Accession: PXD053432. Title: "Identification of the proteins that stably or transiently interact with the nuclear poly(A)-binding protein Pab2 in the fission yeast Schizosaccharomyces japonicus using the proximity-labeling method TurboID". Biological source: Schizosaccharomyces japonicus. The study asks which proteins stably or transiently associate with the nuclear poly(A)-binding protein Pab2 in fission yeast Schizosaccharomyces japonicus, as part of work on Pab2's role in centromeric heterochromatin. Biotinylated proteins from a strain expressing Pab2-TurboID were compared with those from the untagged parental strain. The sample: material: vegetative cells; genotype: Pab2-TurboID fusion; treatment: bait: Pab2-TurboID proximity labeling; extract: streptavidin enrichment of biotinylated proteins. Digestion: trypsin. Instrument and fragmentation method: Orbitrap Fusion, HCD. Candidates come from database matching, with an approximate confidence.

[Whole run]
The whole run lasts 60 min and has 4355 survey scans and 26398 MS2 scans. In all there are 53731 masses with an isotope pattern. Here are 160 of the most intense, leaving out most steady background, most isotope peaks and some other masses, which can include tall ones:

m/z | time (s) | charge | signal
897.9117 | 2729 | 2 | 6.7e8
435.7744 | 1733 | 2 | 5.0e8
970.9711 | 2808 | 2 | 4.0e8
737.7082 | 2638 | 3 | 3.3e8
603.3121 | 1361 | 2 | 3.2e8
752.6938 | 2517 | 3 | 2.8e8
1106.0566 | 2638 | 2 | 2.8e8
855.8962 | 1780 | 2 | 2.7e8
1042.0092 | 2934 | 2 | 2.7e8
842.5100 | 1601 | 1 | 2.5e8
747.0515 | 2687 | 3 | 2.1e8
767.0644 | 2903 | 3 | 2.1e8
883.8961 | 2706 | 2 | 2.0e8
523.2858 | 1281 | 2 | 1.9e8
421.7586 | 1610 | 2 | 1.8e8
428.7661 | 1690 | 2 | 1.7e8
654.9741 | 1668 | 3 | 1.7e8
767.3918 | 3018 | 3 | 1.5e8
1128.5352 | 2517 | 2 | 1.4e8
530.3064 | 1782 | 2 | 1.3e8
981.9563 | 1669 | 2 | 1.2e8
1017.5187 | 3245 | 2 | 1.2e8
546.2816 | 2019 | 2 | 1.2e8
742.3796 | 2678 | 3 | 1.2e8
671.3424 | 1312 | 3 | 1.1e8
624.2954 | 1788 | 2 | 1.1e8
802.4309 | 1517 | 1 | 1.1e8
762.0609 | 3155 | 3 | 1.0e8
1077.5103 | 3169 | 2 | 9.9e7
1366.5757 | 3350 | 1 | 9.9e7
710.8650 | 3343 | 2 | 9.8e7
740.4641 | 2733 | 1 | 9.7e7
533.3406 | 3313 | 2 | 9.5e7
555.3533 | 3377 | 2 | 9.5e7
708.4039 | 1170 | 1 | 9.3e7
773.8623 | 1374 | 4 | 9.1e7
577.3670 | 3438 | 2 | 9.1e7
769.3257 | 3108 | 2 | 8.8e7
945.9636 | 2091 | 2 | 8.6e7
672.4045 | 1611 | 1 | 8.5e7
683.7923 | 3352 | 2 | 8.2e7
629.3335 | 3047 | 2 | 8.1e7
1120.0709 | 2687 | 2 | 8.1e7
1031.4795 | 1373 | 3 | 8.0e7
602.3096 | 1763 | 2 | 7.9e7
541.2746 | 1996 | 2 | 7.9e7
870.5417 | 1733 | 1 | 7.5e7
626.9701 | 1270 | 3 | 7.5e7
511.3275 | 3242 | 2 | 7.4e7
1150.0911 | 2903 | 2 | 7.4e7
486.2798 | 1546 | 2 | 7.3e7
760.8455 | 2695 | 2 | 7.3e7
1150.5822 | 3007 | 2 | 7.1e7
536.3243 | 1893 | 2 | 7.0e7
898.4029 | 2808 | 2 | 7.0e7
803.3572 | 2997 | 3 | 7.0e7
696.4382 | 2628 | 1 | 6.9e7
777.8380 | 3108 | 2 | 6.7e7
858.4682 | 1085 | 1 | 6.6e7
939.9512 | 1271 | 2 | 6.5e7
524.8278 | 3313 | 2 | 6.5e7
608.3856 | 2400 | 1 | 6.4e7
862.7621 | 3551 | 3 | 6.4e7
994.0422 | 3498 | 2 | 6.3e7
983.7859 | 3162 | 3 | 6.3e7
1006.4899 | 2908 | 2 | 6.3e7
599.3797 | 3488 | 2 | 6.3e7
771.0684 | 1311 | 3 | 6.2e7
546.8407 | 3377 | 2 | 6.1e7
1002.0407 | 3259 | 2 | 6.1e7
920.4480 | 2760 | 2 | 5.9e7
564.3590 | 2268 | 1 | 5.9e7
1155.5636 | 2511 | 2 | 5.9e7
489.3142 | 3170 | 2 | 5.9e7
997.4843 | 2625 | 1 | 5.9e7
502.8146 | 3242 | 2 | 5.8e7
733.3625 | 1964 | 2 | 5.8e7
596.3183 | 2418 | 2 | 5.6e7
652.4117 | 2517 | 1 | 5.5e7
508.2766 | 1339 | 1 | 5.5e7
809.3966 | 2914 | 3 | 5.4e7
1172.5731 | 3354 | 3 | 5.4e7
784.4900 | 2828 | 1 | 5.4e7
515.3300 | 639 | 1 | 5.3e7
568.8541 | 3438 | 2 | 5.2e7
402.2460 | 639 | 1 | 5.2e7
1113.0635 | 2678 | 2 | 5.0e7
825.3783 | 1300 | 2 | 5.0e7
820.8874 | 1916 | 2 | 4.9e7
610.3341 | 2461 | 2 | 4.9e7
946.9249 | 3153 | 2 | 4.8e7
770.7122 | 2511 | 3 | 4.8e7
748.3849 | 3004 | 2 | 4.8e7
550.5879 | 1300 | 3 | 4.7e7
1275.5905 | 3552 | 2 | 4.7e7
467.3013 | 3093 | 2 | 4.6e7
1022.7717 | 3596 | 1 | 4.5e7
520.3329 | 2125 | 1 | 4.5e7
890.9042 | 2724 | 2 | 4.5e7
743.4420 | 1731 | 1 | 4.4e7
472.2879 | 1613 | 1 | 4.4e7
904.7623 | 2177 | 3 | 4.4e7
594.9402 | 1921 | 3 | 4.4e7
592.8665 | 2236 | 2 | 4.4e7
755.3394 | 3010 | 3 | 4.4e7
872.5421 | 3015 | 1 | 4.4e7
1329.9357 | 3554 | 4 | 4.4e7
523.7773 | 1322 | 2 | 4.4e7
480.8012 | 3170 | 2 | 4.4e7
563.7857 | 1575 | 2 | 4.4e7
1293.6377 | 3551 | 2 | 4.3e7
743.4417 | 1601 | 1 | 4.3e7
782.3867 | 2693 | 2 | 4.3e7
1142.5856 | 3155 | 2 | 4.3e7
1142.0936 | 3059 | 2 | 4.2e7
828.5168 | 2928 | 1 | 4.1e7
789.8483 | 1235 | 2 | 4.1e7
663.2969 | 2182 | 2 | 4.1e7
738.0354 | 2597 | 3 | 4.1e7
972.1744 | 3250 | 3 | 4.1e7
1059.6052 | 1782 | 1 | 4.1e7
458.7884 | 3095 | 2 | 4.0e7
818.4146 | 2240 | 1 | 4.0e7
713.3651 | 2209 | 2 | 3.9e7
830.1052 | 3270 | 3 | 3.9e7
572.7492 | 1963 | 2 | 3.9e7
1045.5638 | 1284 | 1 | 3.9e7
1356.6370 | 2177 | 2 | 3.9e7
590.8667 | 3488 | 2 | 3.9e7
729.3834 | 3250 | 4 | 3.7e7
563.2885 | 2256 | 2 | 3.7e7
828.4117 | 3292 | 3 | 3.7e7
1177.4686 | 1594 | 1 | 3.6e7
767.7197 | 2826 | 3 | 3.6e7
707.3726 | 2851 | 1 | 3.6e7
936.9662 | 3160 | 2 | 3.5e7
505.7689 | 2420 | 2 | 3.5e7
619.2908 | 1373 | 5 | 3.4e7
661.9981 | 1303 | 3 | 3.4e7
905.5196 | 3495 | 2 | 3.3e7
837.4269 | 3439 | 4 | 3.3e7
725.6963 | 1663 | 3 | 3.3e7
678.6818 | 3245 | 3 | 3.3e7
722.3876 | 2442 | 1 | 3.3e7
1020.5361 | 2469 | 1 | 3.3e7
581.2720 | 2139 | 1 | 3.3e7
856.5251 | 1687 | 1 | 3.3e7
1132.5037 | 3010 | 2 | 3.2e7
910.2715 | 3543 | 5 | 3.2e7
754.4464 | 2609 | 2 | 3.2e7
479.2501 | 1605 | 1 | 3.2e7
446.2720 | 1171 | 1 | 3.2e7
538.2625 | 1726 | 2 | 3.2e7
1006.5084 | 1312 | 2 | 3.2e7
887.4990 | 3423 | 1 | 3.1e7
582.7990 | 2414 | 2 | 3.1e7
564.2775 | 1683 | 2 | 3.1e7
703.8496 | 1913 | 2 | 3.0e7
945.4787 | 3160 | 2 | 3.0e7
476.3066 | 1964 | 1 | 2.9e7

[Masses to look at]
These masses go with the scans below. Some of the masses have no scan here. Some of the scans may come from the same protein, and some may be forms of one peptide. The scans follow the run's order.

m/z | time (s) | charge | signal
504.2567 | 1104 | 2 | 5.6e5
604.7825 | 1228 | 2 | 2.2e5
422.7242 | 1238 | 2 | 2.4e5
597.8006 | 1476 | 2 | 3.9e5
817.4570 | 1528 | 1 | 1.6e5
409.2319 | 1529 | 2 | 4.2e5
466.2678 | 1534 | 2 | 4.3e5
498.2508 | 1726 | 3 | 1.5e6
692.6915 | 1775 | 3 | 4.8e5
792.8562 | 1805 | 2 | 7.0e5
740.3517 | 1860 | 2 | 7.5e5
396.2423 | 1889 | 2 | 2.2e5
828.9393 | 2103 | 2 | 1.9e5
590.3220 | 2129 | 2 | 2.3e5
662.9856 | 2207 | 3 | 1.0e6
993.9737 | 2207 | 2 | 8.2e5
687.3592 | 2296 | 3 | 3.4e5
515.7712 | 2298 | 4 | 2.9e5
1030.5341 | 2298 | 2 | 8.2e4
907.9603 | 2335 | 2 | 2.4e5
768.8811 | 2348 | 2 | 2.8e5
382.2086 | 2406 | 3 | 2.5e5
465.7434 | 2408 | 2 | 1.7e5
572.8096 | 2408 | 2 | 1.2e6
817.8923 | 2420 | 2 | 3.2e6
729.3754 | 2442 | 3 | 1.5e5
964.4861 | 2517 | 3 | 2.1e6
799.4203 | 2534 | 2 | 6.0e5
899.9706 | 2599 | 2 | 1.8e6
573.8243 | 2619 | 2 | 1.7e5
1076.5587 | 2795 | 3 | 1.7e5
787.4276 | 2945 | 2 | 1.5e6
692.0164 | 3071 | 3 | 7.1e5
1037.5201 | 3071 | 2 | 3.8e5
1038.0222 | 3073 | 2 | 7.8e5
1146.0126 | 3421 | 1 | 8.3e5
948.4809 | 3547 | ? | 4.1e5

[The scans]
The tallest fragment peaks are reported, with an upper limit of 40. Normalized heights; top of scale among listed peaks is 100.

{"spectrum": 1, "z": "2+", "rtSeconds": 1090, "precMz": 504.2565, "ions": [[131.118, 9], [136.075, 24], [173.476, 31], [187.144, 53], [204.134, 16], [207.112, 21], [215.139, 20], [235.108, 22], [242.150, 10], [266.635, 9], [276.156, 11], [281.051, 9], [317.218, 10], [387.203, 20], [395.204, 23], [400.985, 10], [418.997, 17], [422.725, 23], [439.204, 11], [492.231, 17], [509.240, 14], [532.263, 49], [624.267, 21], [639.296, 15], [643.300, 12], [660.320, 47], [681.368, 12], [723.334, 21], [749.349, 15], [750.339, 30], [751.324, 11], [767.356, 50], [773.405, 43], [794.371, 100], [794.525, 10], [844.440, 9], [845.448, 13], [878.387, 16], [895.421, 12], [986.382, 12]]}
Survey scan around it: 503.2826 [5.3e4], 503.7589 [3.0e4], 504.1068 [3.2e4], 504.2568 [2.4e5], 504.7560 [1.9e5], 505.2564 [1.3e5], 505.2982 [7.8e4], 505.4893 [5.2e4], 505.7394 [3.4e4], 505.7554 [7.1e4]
Ranked matches:
1) YALQHGYR, 99%
Protein: Glucose 1-dehydrogenase (SJAG_02010, B6JZH0)
Assigned peaks: {"y4": 532.263, "y5": 660.320, "y6": 773.405, "Y immonium": 136.075, "y7^2+": 422.725, "y3": 395.204, "b2": 235.108, "a2": 207.112, "y6^2+": 387.203, "y5-NH3": 643.300, "y4^2+": 266.635, "y7": 844.440}
Probable second peptide in the scan: LQQFSEEK, 2+, precursor 504.75. Ions: b2 242.150, y2 276.156, y4 492.231, y5 639.296, y6 767.356, y7 895.421

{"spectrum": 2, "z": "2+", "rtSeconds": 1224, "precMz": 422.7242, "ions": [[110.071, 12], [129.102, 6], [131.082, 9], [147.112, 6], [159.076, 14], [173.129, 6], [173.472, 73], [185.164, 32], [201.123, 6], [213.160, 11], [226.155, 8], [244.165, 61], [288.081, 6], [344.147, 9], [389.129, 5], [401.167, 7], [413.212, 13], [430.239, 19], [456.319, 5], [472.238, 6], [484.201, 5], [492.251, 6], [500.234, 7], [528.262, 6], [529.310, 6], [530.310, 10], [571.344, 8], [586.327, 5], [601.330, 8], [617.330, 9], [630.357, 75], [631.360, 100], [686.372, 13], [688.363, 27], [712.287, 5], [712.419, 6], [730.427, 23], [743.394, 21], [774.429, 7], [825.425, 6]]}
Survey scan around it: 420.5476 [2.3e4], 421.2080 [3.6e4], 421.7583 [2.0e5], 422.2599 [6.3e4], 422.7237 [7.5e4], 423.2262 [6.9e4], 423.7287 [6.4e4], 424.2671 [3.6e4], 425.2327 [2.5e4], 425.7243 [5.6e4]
Ranked matches:
1) TGDDLVPK, 99%
Protein: Glucose 1-dehydrogenase (SJAG_02010, B6JZH0)
Assigned peaks: {"y2": 244.165, "y7": 743.394, "b2": 159.076, "y6": 686.372, "a2": 131.082, "DDL internal": 344.147, "y2-H2O": 226.155, "y5": 571.344, "GDDL internal": 401.167, "y1": 147.112, "GDD internal": 288.081, "y1-H2O": 129.102, "b4": 389.129, "b5-H2O": 484.201, "y4": 456.319}

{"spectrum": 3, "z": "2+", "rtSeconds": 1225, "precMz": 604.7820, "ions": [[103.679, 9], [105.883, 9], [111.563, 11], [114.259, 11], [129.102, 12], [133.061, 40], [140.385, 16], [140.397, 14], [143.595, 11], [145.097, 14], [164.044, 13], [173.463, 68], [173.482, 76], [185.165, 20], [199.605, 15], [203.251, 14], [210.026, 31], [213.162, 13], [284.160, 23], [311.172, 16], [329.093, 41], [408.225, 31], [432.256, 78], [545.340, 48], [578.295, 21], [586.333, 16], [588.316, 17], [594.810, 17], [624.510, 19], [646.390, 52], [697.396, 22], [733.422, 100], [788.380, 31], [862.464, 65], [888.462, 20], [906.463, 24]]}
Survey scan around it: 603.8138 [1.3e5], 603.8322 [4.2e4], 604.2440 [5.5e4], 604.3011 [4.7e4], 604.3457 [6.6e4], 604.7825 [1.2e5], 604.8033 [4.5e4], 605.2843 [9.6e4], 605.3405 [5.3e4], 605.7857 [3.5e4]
Ranked matches:
1) EGC[+57.0215]ESTISVAR, 99%
Protein: Arginase (SJAG_03398, B6K445)
Assigned peaks: {"y7": 733.422, "y4": 432.256, "y8": 862.464, "y6": 646.390, "y5": 545.340, "b3-H2O": 329.093}

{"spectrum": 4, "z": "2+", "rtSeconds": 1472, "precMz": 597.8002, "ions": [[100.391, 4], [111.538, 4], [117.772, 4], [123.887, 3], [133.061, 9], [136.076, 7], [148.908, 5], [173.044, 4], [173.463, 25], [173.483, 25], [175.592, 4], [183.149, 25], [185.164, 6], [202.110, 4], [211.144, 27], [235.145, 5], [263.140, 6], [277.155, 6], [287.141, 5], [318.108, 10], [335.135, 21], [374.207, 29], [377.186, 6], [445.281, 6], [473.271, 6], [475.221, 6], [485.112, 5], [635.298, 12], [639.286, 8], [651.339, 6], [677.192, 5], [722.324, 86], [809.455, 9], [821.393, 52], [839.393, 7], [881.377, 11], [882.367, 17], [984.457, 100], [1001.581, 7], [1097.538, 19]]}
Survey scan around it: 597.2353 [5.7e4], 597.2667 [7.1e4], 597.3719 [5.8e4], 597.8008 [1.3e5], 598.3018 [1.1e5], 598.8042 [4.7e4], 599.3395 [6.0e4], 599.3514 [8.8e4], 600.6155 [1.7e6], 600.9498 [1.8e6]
Ranked matches:
1) PLYVSTAC[+57.0215]QR, 99%
Protein: Arginase (SJAG_03398, B6K445)
Assigned peaks: {"y8": 984.457, "y6": 722.324, "y7": 821.393, "b3": 374.207, "b2": 211.144, "a2": 183.149, "y9": 1097.538, "y5": 635.298, "Y immonium": 136.076, "a4": 445.281, "b4": 473.271, "YV internal": 263.140, "LY internal": 277.155, "YV-CO internal": 235.145}

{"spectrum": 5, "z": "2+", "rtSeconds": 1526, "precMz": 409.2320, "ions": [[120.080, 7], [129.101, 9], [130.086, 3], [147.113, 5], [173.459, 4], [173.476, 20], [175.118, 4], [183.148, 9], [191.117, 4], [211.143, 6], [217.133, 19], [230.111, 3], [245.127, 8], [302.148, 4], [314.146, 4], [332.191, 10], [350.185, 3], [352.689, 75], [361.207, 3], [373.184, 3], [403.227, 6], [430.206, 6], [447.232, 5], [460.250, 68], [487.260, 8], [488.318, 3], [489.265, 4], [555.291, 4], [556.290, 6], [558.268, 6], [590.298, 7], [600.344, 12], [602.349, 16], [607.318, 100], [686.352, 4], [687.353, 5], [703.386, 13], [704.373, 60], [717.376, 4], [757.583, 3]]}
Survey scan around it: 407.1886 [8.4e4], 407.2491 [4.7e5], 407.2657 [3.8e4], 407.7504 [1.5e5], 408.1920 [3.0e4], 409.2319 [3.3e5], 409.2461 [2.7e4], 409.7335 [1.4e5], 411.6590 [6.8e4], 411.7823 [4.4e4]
Ranked matches:
1) LPFGAGQK, 99%
Protein: Arginase (SJAG_03398, B6K445)
Assigned peaks: {"y6": 607.318, "y7^2+": 352.689, "y5": 460.250, "y7": 704.373, "PF-CO internal": 217.133, "y3": 332.191, "a2": 183.148, "y1-H2O": 129.101, "PF internal": 245.127, "F immonium": 120.080, "y6-NH3": 590.298, "PFGAG internal": 430.206, "PFGAGQ internal": 558.268, "b2": 211.143, "y4": 403.227, "y1": 147.113, "PFG internal": 302.148, "GAGQ internal": 314.146, "y1-NH3": 130.086, "PFGA internal": 373.184}

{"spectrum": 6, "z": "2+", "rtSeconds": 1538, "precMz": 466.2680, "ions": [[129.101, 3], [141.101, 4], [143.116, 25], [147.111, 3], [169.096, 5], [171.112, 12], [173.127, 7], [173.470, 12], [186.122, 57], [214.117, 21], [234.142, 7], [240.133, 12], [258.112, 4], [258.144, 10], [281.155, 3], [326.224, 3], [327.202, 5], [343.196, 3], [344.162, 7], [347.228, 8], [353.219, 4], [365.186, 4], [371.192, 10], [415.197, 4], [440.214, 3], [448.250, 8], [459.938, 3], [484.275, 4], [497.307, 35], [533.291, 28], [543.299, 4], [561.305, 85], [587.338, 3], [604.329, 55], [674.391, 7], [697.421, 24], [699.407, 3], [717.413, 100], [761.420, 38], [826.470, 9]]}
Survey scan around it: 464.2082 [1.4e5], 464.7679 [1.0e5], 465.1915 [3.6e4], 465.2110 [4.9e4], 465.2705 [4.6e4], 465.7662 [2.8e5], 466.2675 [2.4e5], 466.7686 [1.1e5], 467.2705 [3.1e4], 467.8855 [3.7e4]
Ranked matches:
1) NVIAGELSK via the M+1 peak, 99%
Protein: Arginase (SJAG_03398, B6K445)
Assigned peaks: {"y7": 717.413, "a2": 186.122, "y6": 604.329, "y5": 533.291, "b2": 214.117, "y5-H2O^2+": 258.144, "IAGE internal": 371.192, "y3": 347.228, "y2": 234.142, "b3": 327.202, "y7-H2O": 699.407, "y1": 147.111, "y1-H2O": 129.101}

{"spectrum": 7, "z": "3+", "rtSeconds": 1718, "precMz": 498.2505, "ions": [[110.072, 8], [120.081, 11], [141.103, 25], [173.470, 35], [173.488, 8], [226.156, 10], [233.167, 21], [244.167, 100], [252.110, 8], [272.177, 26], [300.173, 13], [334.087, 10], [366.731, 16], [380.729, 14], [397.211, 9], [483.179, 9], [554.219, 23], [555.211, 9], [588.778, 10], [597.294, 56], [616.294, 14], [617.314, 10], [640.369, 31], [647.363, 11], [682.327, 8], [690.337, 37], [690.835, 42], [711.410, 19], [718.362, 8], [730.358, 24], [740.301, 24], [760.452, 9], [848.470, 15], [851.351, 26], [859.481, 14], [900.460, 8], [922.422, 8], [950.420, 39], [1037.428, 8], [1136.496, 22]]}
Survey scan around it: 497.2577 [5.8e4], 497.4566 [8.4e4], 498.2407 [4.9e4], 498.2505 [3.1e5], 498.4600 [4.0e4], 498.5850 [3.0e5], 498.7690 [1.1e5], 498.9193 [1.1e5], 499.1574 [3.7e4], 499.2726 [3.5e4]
Ranked matches:
1) LWC[+57.0215]NAHAPEAVPK, 99%
Protein: Glucose 1-dehydrogenase (SJAG_02010, B6JZH0)
Assigned peaks: {"y2": 244.167, "y11^2+": 597.294, "y12^2+ M+1": 690.835, "y12^2+": 690.337, "y6": 640.369, "a2": 272.177, "y7": 711.410, "y8": 848.470, "b11-H2O^2+": 616.294, "b2": 300.173, "y11-NH3^2+": 588.778, "y2-H2O": 226.156, "PEAV internal": 397.211, "C[+57.0215]NAH internal": 483.179, "H immonium": 110.072}

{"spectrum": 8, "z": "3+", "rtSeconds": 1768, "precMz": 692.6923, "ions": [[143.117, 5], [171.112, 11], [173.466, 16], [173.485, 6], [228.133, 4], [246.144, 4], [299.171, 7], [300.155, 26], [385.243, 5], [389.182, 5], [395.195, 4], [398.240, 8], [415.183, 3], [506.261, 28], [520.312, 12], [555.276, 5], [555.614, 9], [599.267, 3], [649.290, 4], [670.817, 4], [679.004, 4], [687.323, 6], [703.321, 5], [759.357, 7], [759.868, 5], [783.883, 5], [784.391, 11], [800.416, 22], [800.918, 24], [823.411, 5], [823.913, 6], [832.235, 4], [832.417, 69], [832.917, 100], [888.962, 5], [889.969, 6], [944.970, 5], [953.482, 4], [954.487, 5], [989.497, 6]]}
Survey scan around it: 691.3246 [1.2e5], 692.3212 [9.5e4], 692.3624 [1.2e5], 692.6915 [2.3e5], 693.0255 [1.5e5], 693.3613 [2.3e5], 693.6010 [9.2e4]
Ranked matches:
1) VAEIPPAVHQM[+15.9949]ETHPYLK, 90%
Protein: Glucose 1-dehydrogenase (SJAG_02010, B6JZH0)
Assigned peaks: {"y14^2+ M+1": 832.917, "y14^2+": 832.417, "b3": 300.155, "y14-CH4SO^2+ M+1": 800.918, "y14-CH4SO^2+": 800.416, "y4": 520.312, "b2": 171.112, "y14-H2O^2+ M+1": 823.913, "y14-H2O^2+": 823.411, "a2": 143.117, "y13^2+": 783.883, "y15^2+": 888.962, "y16-NH3^2+": 944.970, "y16^2+": 953.482}

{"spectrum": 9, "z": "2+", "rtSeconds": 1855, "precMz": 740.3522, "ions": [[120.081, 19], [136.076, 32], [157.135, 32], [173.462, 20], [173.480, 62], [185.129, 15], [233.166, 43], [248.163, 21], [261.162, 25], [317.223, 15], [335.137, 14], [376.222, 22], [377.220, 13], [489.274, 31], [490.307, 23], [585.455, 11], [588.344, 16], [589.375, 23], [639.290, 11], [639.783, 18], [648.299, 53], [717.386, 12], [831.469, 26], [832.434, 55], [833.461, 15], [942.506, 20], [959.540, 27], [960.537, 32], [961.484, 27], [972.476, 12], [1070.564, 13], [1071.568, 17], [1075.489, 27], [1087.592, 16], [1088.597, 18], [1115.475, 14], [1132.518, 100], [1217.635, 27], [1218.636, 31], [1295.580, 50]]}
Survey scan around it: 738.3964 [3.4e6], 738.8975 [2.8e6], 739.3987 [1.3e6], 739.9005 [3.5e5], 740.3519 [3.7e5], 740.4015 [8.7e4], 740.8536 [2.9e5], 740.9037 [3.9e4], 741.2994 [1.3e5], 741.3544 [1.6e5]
Ranked matches:
1) AIYGNEDEVGDGIK, 99%
Protein: Glucose 1-dehydrogenase (SJAG_02010, B6JZH0)
Assigned peaks: {"y11": 1132.518, "b6": 648.299, "y12": 1295.580, "Y immonium": 136.076, "a2": 157.135, "y5": 489.274, "y10": 1075.489, "y12-NH3^2+": 639.783, "y6": 588.344, "b2": 185.129, "y3": 317.223, "YGN internal": 335.137, "y11-NH3": 1115.475, "y7": 717.386, "y12-H2O^2+": 639.290}

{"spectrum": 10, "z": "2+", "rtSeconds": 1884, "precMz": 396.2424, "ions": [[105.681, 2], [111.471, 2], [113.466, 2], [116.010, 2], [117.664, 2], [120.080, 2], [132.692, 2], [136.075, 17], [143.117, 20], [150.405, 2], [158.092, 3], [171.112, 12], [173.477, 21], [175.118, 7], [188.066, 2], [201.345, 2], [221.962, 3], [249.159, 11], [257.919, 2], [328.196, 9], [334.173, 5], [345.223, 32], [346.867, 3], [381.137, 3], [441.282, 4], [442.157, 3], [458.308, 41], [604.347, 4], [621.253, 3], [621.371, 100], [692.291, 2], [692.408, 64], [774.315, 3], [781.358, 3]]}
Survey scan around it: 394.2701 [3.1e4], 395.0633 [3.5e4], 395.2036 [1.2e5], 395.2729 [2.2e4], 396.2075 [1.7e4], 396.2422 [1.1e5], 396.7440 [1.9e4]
Ranked matches:
1) VAYIGLR, 99%
Protein: Arginase (SJAG_03398, B6K445)
Assigned peaks: {"y5": 621.371, "y6": 692.408, "y4": 458.308, "y3": 345.223, "a2": 143.117, "Y immonium": 136.075, "b2": 171.112, "y3-NH3": 328.196, "y1": 175.118, "b3": 334.173, "y5-NH3": 604.347, "y4-NH3": 441.282, "y1-NH3": 158.092}

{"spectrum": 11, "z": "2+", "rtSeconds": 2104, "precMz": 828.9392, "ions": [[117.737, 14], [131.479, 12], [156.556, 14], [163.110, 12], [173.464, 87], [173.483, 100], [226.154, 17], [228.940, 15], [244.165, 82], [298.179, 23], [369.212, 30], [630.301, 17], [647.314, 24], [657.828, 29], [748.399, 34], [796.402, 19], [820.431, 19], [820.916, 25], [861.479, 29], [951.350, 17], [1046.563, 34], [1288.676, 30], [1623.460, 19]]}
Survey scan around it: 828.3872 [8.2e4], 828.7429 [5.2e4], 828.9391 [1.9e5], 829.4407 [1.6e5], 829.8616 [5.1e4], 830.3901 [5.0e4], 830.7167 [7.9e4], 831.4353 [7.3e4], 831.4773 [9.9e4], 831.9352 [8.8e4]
Ranked matches:
1) SPLANQNALYGNAVPK, 90%
Protein: Glucose 1-dehydrogenase (SJAG_02010, B6JZH0)
Assigned peaks: {"y2": 244.165, "y7": 748.399, "y10": 1046.563, "b4": 369.212, "y12": 1288.676, "y8": 861.479, "b3": 298.179, "b8": 796.402, "precursor-NH3^2+": 820.431, "y2-H2O": 226.154}

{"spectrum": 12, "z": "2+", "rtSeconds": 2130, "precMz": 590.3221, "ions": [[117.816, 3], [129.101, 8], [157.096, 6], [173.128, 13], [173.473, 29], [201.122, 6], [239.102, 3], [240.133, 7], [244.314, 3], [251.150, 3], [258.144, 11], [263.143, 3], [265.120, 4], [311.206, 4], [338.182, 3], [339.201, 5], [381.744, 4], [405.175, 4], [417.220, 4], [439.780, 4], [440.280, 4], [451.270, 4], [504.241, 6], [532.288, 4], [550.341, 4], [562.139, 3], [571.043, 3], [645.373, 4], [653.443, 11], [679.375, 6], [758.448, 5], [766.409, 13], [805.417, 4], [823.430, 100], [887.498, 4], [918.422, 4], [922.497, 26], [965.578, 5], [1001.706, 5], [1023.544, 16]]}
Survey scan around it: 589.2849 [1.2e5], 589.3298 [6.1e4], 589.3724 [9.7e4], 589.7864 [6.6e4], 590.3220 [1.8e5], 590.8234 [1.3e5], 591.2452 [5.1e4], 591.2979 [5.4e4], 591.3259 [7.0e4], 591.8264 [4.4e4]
Ranked matches:
1) GVTVGSEVLYR, 99%
Protein: glucan 1,3-beta-glucosidase (bgl2, B6K1T0)
Assigned peaks: {"y7": 823.430, "y8": 922.497, "y9": 1023.544, "VT-CO internal": 173.128, "y6": 766.409, "b3": 258.144, "a2": 129.101, "b3-H2O": 240.133, "VT internal": 201.122, "y5": 679.375, "b2": 157.096, "b4-H2O": 339.201, "y7-H2O": 805.417, "y3": 451.270, "y2": 338.182}

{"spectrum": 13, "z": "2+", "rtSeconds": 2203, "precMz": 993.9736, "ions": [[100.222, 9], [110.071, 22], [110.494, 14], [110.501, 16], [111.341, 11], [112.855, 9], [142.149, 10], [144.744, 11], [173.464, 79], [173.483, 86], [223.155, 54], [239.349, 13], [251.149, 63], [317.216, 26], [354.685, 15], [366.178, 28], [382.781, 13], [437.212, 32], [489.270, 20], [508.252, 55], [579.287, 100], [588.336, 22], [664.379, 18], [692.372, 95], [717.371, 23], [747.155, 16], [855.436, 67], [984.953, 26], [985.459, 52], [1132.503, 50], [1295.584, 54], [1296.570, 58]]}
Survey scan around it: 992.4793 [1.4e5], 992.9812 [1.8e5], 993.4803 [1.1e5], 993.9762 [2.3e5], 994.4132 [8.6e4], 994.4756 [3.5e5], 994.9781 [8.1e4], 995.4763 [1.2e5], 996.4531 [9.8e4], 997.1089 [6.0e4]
Relative to scan 9, the neutral mass is about 507.24 Da heavier. The peaks in common include scan 9's y3, y5, y6, y7, y11 and y12. Shifted by that mass: scan 9's b2 to 692.372 (b7 here).
Ranked matches:
1) HIDAAAIYGNEDEVGDGIK, 99%
Protein: Glucose 1-dehydrogenase (SJAG_02010, B6JZH0)
Assigned peaks: {"b6": 579.287, "b7": 692.372, "b8": 855.436, "b2": 251.149, "b5": 508.252, "a2": 223.155, "y12": 1295.584, "precursor-NH3^2+": 985.459, "y11": 1132.503, "b4": 437.212, "b3": 366.178, "y3": 317.216, "precursor-H2O^2+": 984.953, "y7": 717.371, "H immonium": 110.071, "y6": 588.336, "y5": 489.270, "a7": 664.379}

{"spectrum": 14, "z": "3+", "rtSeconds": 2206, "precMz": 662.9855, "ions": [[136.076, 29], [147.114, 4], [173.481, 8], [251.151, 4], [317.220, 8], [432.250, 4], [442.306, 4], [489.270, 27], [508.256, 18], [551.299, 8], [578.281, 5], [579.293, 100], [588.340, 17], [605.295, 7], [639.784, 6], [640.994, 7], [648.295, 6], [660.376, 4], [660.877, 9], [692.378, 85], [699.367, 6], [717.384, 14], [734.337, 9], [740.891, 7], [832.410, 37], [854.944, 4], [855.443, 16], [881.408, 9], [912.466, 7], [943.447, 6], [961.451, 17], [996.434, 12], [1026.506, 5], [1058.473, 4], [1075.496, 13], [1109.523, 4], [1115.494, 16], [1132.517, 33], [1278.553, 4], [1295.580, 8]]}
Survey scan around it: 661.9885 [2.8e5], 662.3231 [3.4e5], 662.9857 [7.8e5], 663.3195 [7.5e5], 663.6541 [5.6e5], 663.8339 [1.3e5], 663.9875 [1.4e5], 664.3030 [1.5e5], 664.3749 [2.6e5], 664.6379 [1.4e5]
The same neutral mass as scan 13, in a different charge state and at about the same time. Recurring here: scan 13's b7, b8, y3, y5, y6, y7, y11 and y12.
Ranked matches:
1) HIDAAAIYGNEDEVGDGIK, 99%
Protein: Glucose 1-dehydrogenase (SJAG_02010, B6JZH0)
Assigned peaks: {"b6": 579.293, "b7": 692.378, "y8": 832.410, "y11": 1132.517, "Y immonium": 136.076, "y5": 489.270, "b5": 508.256, "y9": 961.451, "y6": 588.340, "y11-NH3": 1115.494, "b8": 855.443, "y7": 717.384, "y10": 1075.496, "y12": 1295.580, "y3": 317.220, "a6": 551.299, "b9": 912.466, "y7-H2O": 699.367, "y9-H2O": 943.447, "y12-NH3^2+": 639.784, "y12^2+": 648.295, "b10": 1026.506, "b11^2+": 578.281, "y10-NH3": 1058.473, "y12-NH3": 1278.553, "b2": 251.151, "y4": 432.250, "y1": 147.114}
Probable second peptide in the scan: TDLDFESVDER, 2+, precursor 663.30. Ions: y5 605.295, y6 734.337, y7 881.408, y8 996.434, y9 1109.523

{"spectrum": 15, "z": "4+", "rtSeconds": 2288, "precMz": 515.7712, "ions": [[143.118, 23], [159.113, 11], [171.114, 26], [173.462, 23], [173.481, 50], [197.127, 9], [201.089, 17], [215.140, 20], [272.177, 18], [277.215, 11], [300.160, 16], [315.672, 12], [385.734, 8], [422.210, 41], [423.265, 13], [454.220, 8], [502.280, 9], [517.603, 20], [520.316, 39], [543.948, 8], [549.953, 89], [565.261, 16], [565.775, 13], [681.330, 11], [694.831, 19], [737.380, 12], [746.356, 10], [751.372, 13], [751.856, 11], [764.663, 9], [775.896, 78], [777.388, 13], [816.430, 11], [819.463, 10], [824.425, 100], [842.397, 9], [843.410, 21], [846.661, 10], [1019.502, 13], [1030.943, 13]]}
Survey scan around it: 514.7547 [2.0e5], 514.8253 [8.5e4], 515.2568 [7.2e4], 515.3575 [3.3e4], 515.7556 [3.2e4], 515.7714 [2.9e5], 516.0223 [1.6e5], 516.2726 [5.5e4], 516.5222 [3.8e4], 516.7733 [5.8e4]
Against scan 8, the neutral mass is about 16.00 Da lighter. Recurring here: that scan's b2, b3 and y4. Moved by the same mass, divided by the ion's charge: scan 8's y13^2+ to 775.896, y14^2+ to 824.425.
Ranked matches:
1) VAEIPPAVHQMETHPYLK, 90%
Protein: Glucose 1-dehydrogenase (SJAG_02010, B6JZH0)
Assigned peaks: {"y14^2+": 824.425, "y14^3+": 549.953, "y13^2+": 775.896, "y4": 520.316, "b2": 171.114, "a2": 143.118, "y13^3+": 517.603, "AE internal": 201.089, "b3": 300.160, "y3": 423.265, "PPAVH internal": 502.280}

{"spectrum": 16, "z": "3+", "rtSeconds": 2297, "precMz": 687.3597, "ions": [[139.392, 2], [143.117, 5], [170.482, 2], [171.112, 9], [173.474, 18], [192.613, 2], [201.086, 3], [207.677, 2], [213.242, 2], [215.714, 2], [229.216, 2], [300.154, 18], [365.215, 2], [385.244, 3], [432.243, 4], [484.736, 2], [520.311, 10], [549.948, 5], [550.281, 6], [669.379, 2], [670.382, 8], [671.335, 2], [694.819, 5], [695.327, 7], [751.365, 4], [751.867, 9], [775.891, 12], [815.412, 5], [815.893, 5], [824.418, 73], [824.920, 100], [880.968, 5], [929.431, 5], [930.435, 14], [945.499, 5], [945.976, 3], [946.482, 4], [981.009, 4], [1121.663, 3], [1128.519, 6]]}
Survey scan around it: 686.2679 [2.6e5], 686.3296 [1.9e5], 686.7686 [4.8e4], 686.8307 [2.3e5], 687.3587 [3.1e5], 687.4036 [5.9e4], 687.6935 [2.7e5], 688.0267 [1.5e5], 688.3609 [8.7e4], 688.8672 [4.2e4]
The same neutral mass as scan 15, in a different charge state and at about the same time. Shared peaks include scan 15's b2, b3, y4, y13^2+ and y14^2+.
Ranked matches:
1) VAEIPPAVHQMETHPYLK, 90%
Protein: Glucose 1-dehydrogenase (SJAG_02010, B6JZH0)
Assigned peaks: {"y14^2+ M+1": 824.920, "y14^2+": 824.418, "b3": 300.154, "y13^2+": 775.891, "y4": 520.311, "b2": 171.112, "y15^2+": 880.968, "y14-H2O^2+": 815.412, "y14-NH3^2+": 815.893, "a2": 143.117, "y17^2+": 981.009, "PPAV internal": 365.215}

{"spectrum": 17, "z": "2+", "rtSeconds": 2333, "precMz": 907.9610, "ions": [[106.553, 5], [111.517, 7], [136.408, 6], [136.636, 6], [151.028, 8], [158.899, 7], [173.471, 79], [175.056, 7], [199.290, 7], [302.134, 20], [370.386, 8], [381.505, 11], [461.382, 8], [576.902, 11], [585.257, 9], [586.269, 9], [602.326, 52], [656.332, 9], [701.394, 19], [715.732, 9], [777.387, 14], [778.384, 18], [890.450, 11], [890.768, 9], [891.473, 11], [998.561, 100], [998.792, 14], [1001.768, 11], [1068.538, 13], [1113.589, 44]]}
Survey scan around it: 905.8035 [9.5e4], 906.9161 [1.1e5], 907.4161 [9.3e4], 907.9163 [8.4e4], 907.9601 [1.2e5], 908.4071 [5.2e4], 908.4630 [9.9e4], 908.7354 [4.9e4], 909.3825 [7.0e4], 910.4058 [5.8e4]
Ranked matches:
1) SVDVDSVDPSIVPATGTR, 90%
Protein: Arginase (SJAG_03398, B6K445)
Assigned peaks: {"y10": 998.561, "y6": 602.326, "y11": 1113.589, "b3": 302.134, "y7": 701.394}

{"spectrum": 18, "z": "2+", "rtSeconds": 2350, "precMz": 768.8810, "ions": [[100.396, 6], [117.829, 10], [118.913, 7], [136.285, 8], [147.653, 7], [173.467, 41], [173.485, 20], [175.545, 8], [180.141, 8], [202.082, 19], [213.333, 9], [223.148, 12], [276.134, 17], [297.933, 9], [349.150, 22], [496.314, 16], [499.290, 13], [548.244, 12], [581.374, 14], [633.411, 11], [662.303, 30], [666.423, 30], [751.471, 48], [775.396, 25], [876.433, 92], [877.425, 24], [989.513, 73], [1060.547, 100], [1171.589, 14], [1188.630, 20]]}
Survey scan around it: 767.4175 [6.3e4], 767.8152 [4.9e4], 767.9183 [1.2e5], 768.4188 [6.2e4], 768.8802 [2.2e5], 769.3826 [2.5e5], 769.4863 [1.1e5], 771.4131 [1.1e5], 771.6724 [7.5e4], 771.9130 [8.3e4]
Ranked matches:
1) SNFQALTIDEAEAK, 99%
Protein: Transcription initiation factor IIF subunit alpha (tfg1, B6JUZ6)
Assigned peaks: {"y10": 1060.547, "y8": 876.433, "y9": 989.513, "y6": 662.303, "y7": 775.396, "b3": 349.150, "y11": 1188.630, "b2": 202.082, "FQ internal": 276.134, "y11-NH3": 1171.589, "b5": 548.244}

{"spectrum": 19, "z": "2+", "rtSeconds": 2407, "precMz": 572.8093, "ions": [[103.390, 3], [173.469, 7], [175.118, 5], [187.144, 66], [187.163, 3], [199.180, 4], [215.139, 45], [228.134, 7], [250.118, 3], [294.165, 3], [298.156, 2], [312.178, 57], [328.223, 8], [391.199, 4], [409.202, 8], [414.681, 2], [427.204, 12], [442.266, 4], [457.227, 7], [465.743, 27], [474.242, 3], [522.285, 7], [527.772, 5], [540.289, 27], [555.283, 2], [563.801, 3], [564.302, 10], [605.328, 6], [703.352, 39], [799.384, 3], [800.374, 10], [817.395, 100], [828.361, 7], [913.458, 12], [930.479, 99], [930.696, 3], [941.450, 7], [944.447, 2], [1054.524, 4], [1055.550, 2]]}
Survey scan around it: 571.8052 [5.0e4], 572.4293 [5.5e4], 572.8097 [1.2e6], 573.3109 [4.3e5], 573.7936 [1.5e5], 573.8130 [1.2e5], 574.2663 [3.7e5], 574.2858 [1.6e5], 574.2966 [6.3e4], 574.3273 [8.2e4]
Ranked matches:
1) TLLNYLDHR, 99%
Protein: Arginase (SJAG_03398, B6K445)
Assigned peaks: {"y6": 817.395, "y7": 930.479, "a2": 187.144, "y2": 312.178, "b2": 215.139, "y5": 703.352, "y7^2+": 465.743, "y4": 540.289, "y3": 427.204, "y7-NH3": 913.458, "y6-NH3": 800.374, "y6^2+": 409.202, "b3": 328.223, "y7-NH3^2+": 457.227, "LN internal": 228.134, "y8^2+": 522.285, "b5": 605.328, "y1": 175.118, "b4": 442.266, "LNY internal": 391.199, "y6-H2O": 799.384, "precursor-H2O^2+": 563.801, "y2-H2O": 294.165}

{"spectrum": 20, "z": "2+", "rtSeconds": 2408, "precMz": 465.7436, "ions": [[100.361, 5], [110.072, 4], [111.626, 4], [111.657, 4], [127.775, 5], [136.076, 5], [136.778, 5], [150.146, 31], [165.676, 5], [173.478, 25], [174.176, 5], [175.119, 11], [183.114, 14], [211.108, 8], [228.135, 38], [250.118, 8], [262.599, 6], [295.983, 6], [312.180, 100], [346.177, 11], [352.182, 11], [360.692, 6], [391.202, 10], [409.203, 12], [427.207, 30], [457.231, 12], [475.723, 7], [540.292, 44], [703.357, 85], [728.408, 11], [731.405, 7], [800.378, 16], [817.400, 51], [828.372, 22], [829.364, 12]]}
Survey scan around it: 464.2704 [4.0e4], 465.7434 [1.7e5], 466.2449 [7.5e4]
Compared with scan 19, the neutral mass is about 214.13 Da lighter. The two peak together, so the shorter may have broken off the longer in the ion source. Recurring here: that scan's y1, y2, y3, y4, y5, y6 and y6^2+. Moved by the same mass: scan 19's b4 to 228.135 (b2 here), b5 to 391.202 (b3 here).
Ranked matches:
1) LNYLDHR, 99%
Protein: Arginase (SJAG_03398, B6K445)
Assigned peaks: {"y2": 312.180, "y5": 703.357, "y6": 817.400, "y4": 540.292, "b2": 228.135, "y3": 427.207, "y6-NH3": 800.378, "precursor-NH3^2+": 457.231, "y6^2+": 409.203, "y1": 175.119, "y5^2+": 352.182, "b3": 391.202, "b2-NH3": 211.108, "Y immonium": 136.076, "H immonium": 110.072}

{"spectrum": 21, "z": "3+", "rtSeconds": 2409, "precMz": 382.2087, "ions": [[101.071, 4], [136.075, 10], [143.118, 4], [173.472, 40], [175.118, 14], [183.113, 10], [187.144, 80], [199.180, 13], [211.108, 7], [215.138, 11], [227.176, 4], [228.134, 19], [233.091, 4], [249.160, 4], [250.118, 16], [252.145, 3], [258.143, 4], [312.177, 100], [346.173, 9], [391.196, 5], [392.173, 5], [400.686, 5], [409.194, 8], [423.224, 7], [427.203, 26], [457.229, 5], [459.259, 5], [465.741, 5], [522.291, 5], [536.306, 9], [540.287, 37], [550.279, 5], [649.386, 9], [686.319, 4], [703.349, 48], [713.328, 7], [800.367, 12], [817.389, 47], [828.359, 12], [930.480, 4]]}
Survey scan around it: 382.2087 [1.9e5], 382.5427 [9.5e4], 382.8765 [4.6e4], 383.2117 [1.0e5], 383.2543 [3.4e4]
The same neutral mass as scan 19, at another charge and at about the same time. Recurring here: that scan's y1, y2, y3, y4, y5, y6, y7 and y7^2+.
Ranked matches:
1) TLLNYLDHR, 99%
Protein: Arginase (SJAG_03398, B6K445)
Assigned peaks: {"y2": 312.177, "a2": 187.144, "y5": 703.349, "y6": 817.389, "y4": 540.287, "y3": 427.203, "LN internal": 228.134, "y1": 175.118, "LL-CO internal": 199.180, "y6-NH3": 800.367, "b2": 215.138, "Y immonium": 136.075, "y3-H2O": 409.194, "y6-NH3^2+": 400.686, "LNY internal": 391.196, "y7-NH3^2+": 457.229, "y7^2+": 465.741, "LL internal": 227.176, "y7": 930.480, "y5-NH3": 686.319}

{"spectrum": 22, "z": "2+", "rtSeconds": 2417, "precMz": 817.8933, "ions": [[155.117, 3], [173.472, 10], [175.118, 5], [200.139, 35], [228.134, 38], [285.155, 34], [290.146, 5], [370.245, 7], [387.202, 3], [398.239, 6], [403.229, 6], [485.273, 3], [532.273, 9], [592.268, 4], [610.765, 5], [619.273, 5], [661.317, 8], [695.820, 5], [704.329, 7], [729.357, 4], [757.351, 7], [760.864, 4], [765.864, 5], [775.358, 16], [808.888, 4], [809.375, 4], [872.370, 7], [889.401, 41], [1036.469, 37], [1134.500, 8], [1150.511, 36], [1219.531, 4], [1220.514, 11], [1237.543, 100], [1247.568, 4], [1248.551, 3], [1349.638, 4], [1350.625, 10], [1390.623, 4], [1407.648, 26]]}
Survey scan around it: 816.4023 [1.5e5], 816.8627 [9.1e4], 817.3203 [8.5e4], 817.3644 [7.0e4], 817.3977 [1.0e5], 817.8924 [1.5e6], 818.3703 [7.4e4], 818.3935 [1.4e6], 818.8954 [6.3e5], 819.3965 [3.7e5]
Ranked matches:
1) NIGISNFNNEELDR, 99%
Protein: Glucose 1-dehydrogenase (SJAG_02010, B6JZH0)
Assigned peaks: {"y10": 1237.543, "y7": 889.401, "b2": 228.134, "y8": 1036.469, "y9": 1150.511, "a2": 200.139, "b3": 285.155, "y12": 1407.648, "y6": 775.358, "y10-NH3": 1220.514, "y11": 1350.625, "y4": 532.273, "y5": 661.317, "y6-H2O": 757.351, "y12^2+": 704.329, "y7-NH3": 872.370, "a4": 370.245, "b4": 398.239, "y3": 403.229, "y2": 290.146, "y1": 175.118, "y10^2+": 619.273, "y10-NH3^2+": 610.765, "y12-NH3^2+": 695.820, "y13^2+": 760.864, "precursor-H2O^2+": 808.888, "b7-NH3": 729.357, "y12-NH3": 1390.623, "precursor-NH3^2+": 809.375, "y10-H2O": 1219.531, "b5": 485.273}

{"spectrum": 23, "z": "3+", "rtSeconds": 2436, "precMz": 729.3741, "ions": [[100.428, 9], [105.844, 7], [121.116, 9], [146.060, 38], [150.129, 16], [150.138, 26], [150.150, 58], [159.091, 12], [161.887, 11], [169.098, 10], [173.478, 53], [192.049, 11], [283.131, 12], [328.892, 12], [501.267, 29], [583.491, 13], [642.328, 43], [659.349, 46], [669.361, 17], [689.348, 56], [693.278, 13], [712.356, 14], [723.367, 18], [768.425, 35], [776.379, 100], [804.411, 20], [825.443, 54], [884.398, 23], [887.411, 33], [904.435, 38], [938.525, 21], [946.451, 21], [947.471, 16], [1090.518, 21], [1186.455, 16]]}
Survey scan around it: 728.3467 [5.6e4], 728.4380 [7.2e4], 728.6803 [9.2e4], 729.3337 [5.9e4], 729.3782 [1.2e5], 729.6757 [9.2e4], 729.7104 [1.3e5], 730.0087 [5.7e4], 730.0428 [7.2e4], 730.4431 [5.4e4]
Ranked matches:
1) SGDKIPAVGLGTWQSPTNETK, 90%
Protein: Glucose 1-dehydrogenase (SJAG_02010, B6JZH0)
Assigned peaks: {"y7": 776.379, "y6": 689.348, "b9": 825.443, "y8": 904.435, "b8": 768.425, "y8-NH3": 887.411, "b5": 501.267, "b10": 938.525, "y9": 1090.518, "precursor-H2O^3+": 723.367, "b7": 669.361, "W immonium": 159.091, "PA internal": 169.098}

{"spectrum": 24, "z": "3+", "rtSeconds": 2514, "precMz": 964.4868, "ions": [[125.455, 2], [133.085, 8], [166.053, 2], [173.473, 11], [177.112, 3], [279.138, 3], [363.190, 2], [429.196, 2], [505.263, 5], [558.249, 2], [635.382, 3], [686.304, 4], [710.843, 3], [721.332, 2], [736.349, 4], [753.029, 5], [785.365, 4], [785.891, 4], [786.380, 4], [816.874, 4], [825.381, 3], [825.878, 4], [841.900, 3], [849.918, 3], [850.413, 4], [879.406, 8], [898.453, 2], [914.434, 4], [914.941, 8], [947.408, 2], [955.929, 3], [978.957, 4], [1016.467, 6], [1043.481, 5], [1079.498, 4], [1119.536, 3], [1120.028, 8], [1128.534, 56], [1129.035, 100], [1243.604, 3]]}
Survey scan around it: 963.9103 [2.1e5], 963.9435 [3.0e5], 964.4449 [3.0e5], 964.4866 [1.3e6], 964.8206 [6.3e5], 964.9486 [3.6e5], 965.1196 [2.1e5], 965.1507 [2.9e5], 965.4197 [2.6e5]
Ranked matches: unassigned

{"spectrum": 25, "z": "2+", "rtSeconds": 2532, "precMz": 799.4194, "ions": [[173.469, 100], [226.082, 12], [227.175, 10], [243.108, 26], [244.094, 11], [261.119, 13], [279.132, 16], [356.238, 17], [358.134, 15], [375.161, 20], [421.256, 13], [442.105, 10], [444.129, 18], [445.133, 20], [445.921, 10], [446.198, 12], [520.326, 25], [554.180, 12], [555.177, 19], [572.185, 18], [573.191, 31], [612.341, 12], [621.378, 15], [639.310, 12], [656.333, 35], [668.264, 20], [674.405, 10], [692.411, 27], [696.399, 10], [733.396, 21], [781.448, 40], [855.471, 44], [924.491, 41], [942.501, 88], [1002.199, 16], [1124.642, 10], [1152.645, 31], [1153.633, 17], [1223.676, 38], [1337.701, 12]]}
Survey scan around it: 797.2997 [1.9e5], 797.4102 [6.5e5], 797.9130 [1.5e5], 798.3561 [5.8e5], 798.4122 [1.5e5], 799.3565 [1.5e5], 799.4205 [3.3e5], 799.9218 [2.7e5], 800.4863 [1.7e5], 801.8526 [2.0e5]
Ranked matches:
1) LGIHVTAYSPLANQN, 99%
Protein: Glucose 1-dehydrogenase (SJAG_02010, B6JZH0)
Assigned peaks: {"b9": 942.501, "b8": 855.471, "b9-H2O": 924.491, "b12": 1223.676, "y6": 656.333, "b11": 1152.645, "b7": 692.411, "y2-H2O": 243.108, "b5": 520.326, "b14^2+": 733.396, "y3": 375.161, "b6": 621.378, "y3-NH3": 358.134, "y2": 261.119, "b4": 421.256, "b12^2+": 612.341, "y4": 446.198, "b13": 1337.701, "y6-NH3": 639.310, "y2-NH3": 244.094, "b7-H2O": 674.405, "a11": 1124.642}

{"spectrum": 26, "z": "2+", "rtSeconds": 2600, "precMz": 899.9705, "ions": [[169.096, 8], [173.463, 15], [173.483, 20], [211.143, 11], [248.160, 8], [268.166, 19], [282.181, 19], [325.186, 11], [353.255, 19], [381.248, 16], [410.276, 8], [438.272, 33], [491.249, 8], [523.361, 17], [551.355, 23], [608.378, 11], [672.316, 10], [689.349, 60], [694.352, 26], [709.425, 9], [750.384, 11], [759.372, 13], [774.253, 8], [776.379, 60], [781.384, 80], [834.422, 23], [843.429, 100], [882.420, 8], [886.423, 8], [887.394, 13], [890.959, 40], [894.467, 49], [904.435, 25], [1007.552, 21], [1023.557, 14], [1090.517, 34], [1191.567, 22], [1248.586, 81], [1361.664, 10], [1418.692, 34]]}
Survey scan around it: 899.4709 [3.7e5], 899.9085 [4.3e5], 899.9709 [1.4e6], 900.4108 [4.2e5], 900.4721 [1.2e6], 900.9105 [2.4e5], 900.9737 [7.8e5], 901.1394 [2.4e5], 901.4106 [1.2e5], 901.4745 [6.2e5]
Against scan 23, this peptide measures about 387.17 Da lighter. The peaks in common include scan 23's y6, y7, y8 and y9. Moved by the same mass: that scan's b7 to 282.181 (b3 here), b8 to 381.248 (b4 here), b9 to 438.272 (b5 here), b10 to 551.355 (b6 here).
Ranked matches:
1) IPAVGLGTWQSPTNETK, 99%
Protein: Glucose 1-dehydrogenase (SJAG_02010, B6JZH0)
Assigned peaks: {"y16^2+": 843.429, "y11": 1248.586, "y6": 689.349, "y7": 776.379, "precursor-H2O^2+": 890.959, "y13": 1418.692, "y9": 1090.517, "b5": 438.272, "y8": 904.435, "b6": 551.355, "y16-H2O^2+": 834.422, "y10": 1191.567, "a4": 353.255, "PAV internal": 268.166, "b3": 282.181, "a6": 523.361, "b4": 381.248, "b10": 1023.557, "y14-H2O^2+": 750.384, "b2": 211.143, "PAVG internal": 325.186, "b7": 608.378, "y6-NH3": 672.316, "y12": 1361.664, "b8": 709.425, "y2": 248.160, "y4": 491.249, "y8-H2O": 886.423, "a5": 410.276, "PA internal": 169.096}

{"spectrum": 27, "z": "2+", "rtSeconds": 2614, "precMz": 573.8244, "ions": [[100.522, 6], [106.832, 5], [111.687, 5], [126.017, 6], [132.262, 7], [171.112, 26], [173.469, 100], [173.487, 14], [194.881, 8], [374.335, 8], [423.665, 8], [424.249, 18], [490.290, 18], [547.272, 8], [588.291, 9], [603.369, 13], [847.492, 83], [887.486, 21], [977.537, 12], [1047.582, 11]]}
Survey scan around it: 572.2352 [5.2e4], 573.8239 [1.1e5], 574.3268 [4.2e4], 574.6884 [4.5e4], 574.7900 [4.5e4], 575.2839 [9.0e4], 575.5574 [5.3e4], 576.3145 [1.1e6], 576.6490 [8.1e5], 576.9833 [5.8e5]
Ranked matches:
1) VAEPFITELK, 99%
Protein: Methylenetetrahydrofolate dehydrogenase [NAD(+)] (mtd1, B6JZT6)
Assigned peaks: {"y7": 847.492, "b2": 171.112, "y7^2+": 424.249, "y4": 490.290, "y5": 603.369, "y9": 1047.582}

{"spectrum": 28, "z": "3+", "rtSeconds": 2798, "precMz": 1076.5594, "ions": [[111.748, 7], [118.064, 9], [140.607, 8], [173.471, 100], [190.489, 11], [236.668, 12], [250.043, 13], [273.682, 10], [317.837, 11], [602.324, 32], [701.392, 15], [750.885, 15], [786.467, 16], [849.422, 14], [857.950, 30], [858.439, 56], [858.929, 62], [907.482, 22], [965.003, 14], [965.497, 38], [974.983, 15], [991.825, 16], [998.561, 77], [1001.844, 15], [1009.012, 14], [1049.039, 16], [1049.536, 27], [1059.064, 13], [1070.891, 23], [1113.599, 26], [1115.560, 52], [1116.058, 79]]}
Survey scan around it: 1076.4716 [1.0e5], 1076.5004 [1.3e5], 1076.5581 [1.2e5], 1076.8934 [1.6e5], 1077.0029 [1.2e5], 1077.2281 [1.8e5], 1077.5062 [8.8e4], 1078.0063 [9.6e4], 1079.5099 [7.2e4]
Relative to scan 17, the neutral mass is about 1412.75 Da heavier. Recurring here: scan 17's y6, y7, y10 and y11.
Ranked matches:
1) AAINPDNLRPTHLSVDVDSVDPSIVPATGTR, 90%
Protein: Arginase (SJAG_03398, B6K445)
Assigned peaks: {"b21^2+ M+1": 1116.058, "y10": 998.561, "b21^2+": 1115.560, "b9": 965.497, "y6": 602.324, "b16^2+": 857.950, "b20-NH3^2+": 1049.536, "y11": 1113.599, "precursor-NH3^3+": 1070.891, "b17^2+": 907.482, "b20-H2O^2+": 1049.039, "b14^2+": 750.885, "y7": 701.392, "b18^2+": 965.003, "b16-NH3^2+": 849.422}

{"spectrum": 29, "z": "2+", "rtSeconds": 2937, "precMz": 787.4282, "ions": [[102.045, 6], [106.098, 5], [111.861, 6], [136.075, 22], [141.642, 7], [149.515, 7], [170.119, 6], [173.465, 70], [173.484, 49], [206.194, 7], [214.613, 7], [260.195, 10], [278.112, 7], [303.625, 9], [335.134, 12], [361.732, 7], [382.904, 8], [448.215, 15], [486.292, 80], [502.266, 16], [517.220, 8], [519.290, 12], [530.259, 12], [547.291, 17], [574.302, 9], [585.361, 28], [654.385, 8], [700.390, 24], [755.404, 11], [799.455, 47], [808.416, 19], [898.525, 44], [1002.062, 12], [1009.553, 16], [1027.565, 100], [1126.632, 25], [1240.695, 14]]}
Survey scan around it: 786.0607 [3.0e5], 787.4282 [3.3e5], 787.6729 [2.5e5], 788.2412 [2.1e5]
Ranked matches:
1) LGYNVEVVDVPELK, 99%
Protein: Arginase (SJAG_03398, B6K445)
Assigned peaks: {"y9": 1027.565, "y4": 486.292, "y7": 799.455, "y8": 898.525, "y5": 585.361, "y10": 1126.632, "y6": 700.390, "Y immonium": 136.075, "b5": 547.291, "y9-H2O": 1009.553, "b4": 448.215, "y11": 1240.695, "a5": 519.290, "GYN internal": 335.134, "b5-NH3": 530.259, "y2": 260.195, "YN internal": 278.112}

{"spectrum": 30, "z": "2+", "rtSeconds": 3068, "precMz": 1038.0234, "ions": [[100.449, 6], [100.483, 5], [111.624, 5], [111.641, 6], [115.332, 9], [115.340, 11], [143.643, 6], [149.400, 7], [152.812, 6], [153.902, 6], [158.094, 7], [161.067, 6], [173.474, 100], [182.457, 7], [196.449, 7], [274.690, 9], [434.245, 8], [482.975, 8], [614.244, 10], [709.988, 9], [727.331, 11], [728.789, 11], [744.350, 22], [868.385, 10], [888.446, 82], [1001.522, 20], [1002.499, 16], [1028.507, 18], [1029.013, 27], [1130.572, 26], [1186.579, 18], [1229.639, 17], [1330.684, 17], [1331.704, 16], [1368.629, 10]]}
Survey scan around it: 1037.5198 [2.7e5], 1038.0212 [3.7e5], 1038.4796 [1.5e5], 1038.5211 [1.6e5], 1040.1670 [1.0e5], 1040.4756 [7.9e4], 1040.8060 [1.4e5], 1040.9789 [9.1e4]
Ranked matches:
1) DKDGNTITVEIPLEDTWK via the M+1 peak, 90%
Protein: Glucose 1-dehydrogenase (SJAG_02010, B6JZH0)
Assigned peaks: {"y7": 888.446, "precursor-NH3^2+": 1029.013, "y9": 1130.572, "b7": 744.350, "y8": 1001.522, "b11": 1186.579, "precursor-H2O^2+": 1028.507, "y11": 1330.684, "y10": 1229.639, "b7-NH3": 727.331, "b6-NH3": 614.244, "y3": 434.245}

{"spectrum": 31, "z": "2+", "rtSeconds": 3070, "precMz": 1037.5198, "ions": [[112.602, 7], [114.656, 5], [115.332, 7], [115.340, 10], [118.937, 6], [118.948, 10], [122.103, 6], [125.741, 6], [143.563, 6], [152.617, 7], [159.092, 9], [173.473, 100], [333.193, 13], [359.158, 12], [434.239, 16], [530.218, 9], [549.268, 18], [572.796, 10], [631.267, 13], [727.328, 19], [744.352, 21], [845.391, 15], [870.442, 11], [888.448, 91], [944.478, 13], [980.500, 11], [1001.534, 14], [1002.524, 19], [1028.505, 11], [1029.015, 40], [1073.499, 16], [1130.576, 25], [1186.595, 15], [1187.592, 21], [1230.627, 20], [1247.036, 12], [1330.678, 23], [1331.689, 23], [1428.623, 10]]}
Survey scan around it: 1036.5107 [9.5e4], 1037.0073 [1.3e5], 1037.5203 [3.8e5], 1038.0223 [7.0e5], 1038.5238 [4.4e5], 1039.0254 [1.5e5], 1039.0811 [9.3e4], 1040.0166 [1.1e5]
Ranked matches:
1) DKDGNTITVEIPLEDTWK, 99%
Protein: Glucose 1-dehydrogenase (SJAG_02010, B6JZH0)
Assigned peaks: {"y7": 888.448, "precursor-NH3^2+": 1029.015, "y9": 1130.576, "y11 M+1": 1331.689, "y11": 1330.678, "b11 M+1": 1187.592, "b7": 744.352, "b7-NH3": 727.328, "y4": 549.268, "b10": 1073.499, "y3": 434.239, "b8": 845.391, "b11": 1186.595, "y8": 1001.534, "y2": 333.193, "b9": 944.478, "b6": 631.267, "b3": 359.158, "precursor-H2O^2+": 1028.505, "y7-H2O": 870.442, "b5": 530.218, "W immonium": 159.092}

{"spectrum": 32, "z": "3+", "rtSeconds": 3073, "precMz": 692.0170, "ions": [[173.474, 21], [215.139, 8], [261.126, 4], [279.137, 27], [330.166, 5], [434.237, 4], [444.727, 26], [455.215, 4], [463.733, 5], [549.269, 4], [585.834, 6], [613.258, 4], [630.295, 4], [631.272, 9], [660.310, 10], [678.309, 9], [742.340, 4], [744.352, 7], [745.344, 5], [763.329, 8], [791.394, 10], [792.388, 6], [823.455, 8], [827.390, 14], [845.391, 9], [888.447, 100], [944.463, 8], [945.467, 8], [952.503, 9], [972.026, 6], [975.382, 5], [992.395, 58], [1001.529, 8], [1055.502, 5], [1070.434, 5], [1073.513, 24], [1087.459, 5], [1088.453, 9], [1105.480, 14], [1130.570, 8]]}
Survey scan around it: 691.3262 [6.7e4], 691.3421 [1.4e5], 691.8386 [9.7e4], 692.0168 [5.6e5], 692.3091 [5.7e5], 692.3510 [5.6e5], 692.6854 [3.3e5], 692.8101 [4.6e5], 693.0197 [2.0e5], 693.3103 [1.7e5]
Same neutral mass as scan 31, at another charge and at about the same time. Shared peaks include that scan's b8, b9, b10, y3, y4, y7, y8 and y9.
Ranked matches:
1) DKDGNTITVEIPLEDTWK, 99%
Protein: Glucose 1-dehydrogenase (SJAG_02010, B6JZH0)
Assigned peaks: {"y7": 888.447, "y7^2+": 444.727, "b10": 1073.513, "b8-H2O": 827.390, "y6": 791.394, "y5": 678.309, "b6": 631.272, "b8": 845.391, "y8": 1001.529, "TI internal": 215.139, "b9 M+1": 945.467, "y9": 1130.570, "b9": 944.463, "b7": 744.352, "b10-H2O": 1055.502, "b9-H2O^2+": 463.733, "TVE internal": 330.166, "PLEDTW internal": 742.340, "y3": 434.237, "PLED internal": 455.215, "y4": 549.269, "b6-H2O": 613.258}

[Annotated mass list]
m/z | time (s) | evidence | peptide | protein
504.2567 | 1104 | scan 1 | YALQHGYR | Glucose 1-dehydrogenase (B6JZH0)
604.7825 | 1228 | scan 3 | EGC[+57.0215]ESTISVAR | Arginase (B6K445)
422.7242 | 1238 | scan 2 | TGDDLVPK | Glucose 1-dehydrogenase (B6JZH0)
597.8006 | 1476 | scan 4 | PLYVSTAC[+57.0215]QR | Arginase (B6K445)
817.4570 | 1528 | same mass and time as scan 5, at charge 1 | LPFGAGQK | Arginase (B6K445)
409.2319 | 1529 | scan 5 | LPFGAGQK | Arginase (B6K445)
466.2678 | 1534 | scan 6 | NVIAGELSK via the M+1 peak | Arginase (B6K445)
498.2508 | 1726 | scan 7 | LWC[+57.0215]NAHAPEAVPK | Glucose 1-dehydrogenase (B6JZH0)
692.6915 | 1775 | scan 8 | VAEIPPAVHQM[+15.9949]ETHPYLK | Glucose 1-dehydrogenase (B6JZH0)
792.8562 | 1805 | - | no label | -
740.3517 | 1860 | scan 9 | AIYGNEDEVGDGIK | Glucose 1-dehydrogenase (B6JZH0)
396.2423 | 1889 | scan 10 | VAYIGLR | Arginase (B6K445)
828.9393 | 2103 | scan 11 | SPLANQNALYGNAVPK | Glucose 1-dehydrogenase (B6JZH0)
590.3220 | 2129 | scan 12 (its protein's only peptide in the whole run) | GVTVGSEVLYR | bgl2 (rests on one peptide)
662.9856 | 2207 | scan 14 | HIDAAAIYGNEDEVGDGIK | Glucose 1-dehydrogenase (B6JZH0)
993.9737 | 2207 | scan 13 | HIDAAAIYGNEDEVGDGIK | Glucose 1-dehydrogenase (B6JZH0)
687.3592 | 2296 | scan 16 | VAEIPPAVHQMETHPYLK | Glucose 1-dehydrogenase (B6JZH0)
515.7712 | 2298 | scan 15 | VAEIPPAVHQMETHPYLK | Glucose 1-dehydrogenase (B6JZH0)
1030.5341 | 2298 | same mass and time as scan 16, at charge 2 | VAEIPPAVHQMETHPYLK | Glucose 1-dehydrogenase (B6JZH0)
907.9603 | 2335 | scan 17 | SVDVDSVDPSIVPATGTR | Arginase (B6K445)
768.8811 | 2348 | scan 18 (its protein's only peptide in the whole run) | SNFQALTIDEAEAK | tfg1 (rests on one peptide)
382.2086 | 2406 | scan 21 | TLLNYLDHR | Arginase (B6K445)
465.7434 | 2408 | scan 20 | LNYLDHR | Arginase (B6K445)
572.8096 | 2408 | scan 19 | TLLNYLDHR | Arginase (B6K445)
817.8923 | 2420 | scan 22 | NIGISNFNNEELDR | Glucose 1-dehydrogenase (B6JZH0)
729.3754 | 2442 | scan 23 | SGDKIPAVGLGTWQSPTNETK | Glucose 1-dehydrogenase (B6JZH0)
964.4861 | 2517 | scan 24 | no label | -
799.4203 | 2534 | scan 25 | LGIHVTAYSPLANQN | Glucose 1-dehydrogenase (B6JZH0)
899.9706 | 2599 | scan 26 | IPAVGLGTWQSPTNETK | Glucose 1-dehydrogenase (B6JZH0)
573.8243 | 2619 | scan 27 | VAEPFITELK | mtd1
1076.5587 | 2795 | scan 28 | AAINPDNLRPTHLSVDVDSVDPSIVPATGTR | Arginase (B6K445)
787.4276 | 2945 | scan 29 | LGYNVEVVDVPELK | Arginase (B6K445)
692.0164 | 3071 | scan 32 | DKDGNTITVEIPLEDTWK | Glucose 1-dehydrogenase (B6JZH0)
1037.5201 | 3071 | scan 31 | DKDGNTITVEIPLEDTWK | Glucose 1-dehydrogenase (B6JZH0)
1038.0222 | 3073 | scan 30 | DKDGNTITVEIPLEDTWK via the M+1 peak | Glucose 1-dehydrogenase (B6JZH0)
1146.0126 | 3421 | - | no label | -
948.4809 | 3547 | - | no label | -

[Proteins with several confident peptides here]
- Scans 1, 2, 7, 8, 9, 11, 13, 14, 15, 16, 22, 23, 25, 26, 30, 31 and 32: 12 peptides of Glucose 1-dehydrogenase (SJAG_02010, B6JZH0). These scans cover residues 20-40, 45-71, 86-98, 125-150, 163-176, 180-197 and 208-231 of its 322 residues.
- Scans 3, 4, 5, 6, 10, 17, 19, 20, 21, 28 and 29: 10 peptides of Arginase (SJAG_03398, B6K445). These scans cover residues 2-10, 22-29, 52-65, 81-90, 93-101, 182-188, 225-255 and 294-304 of its 316 residues.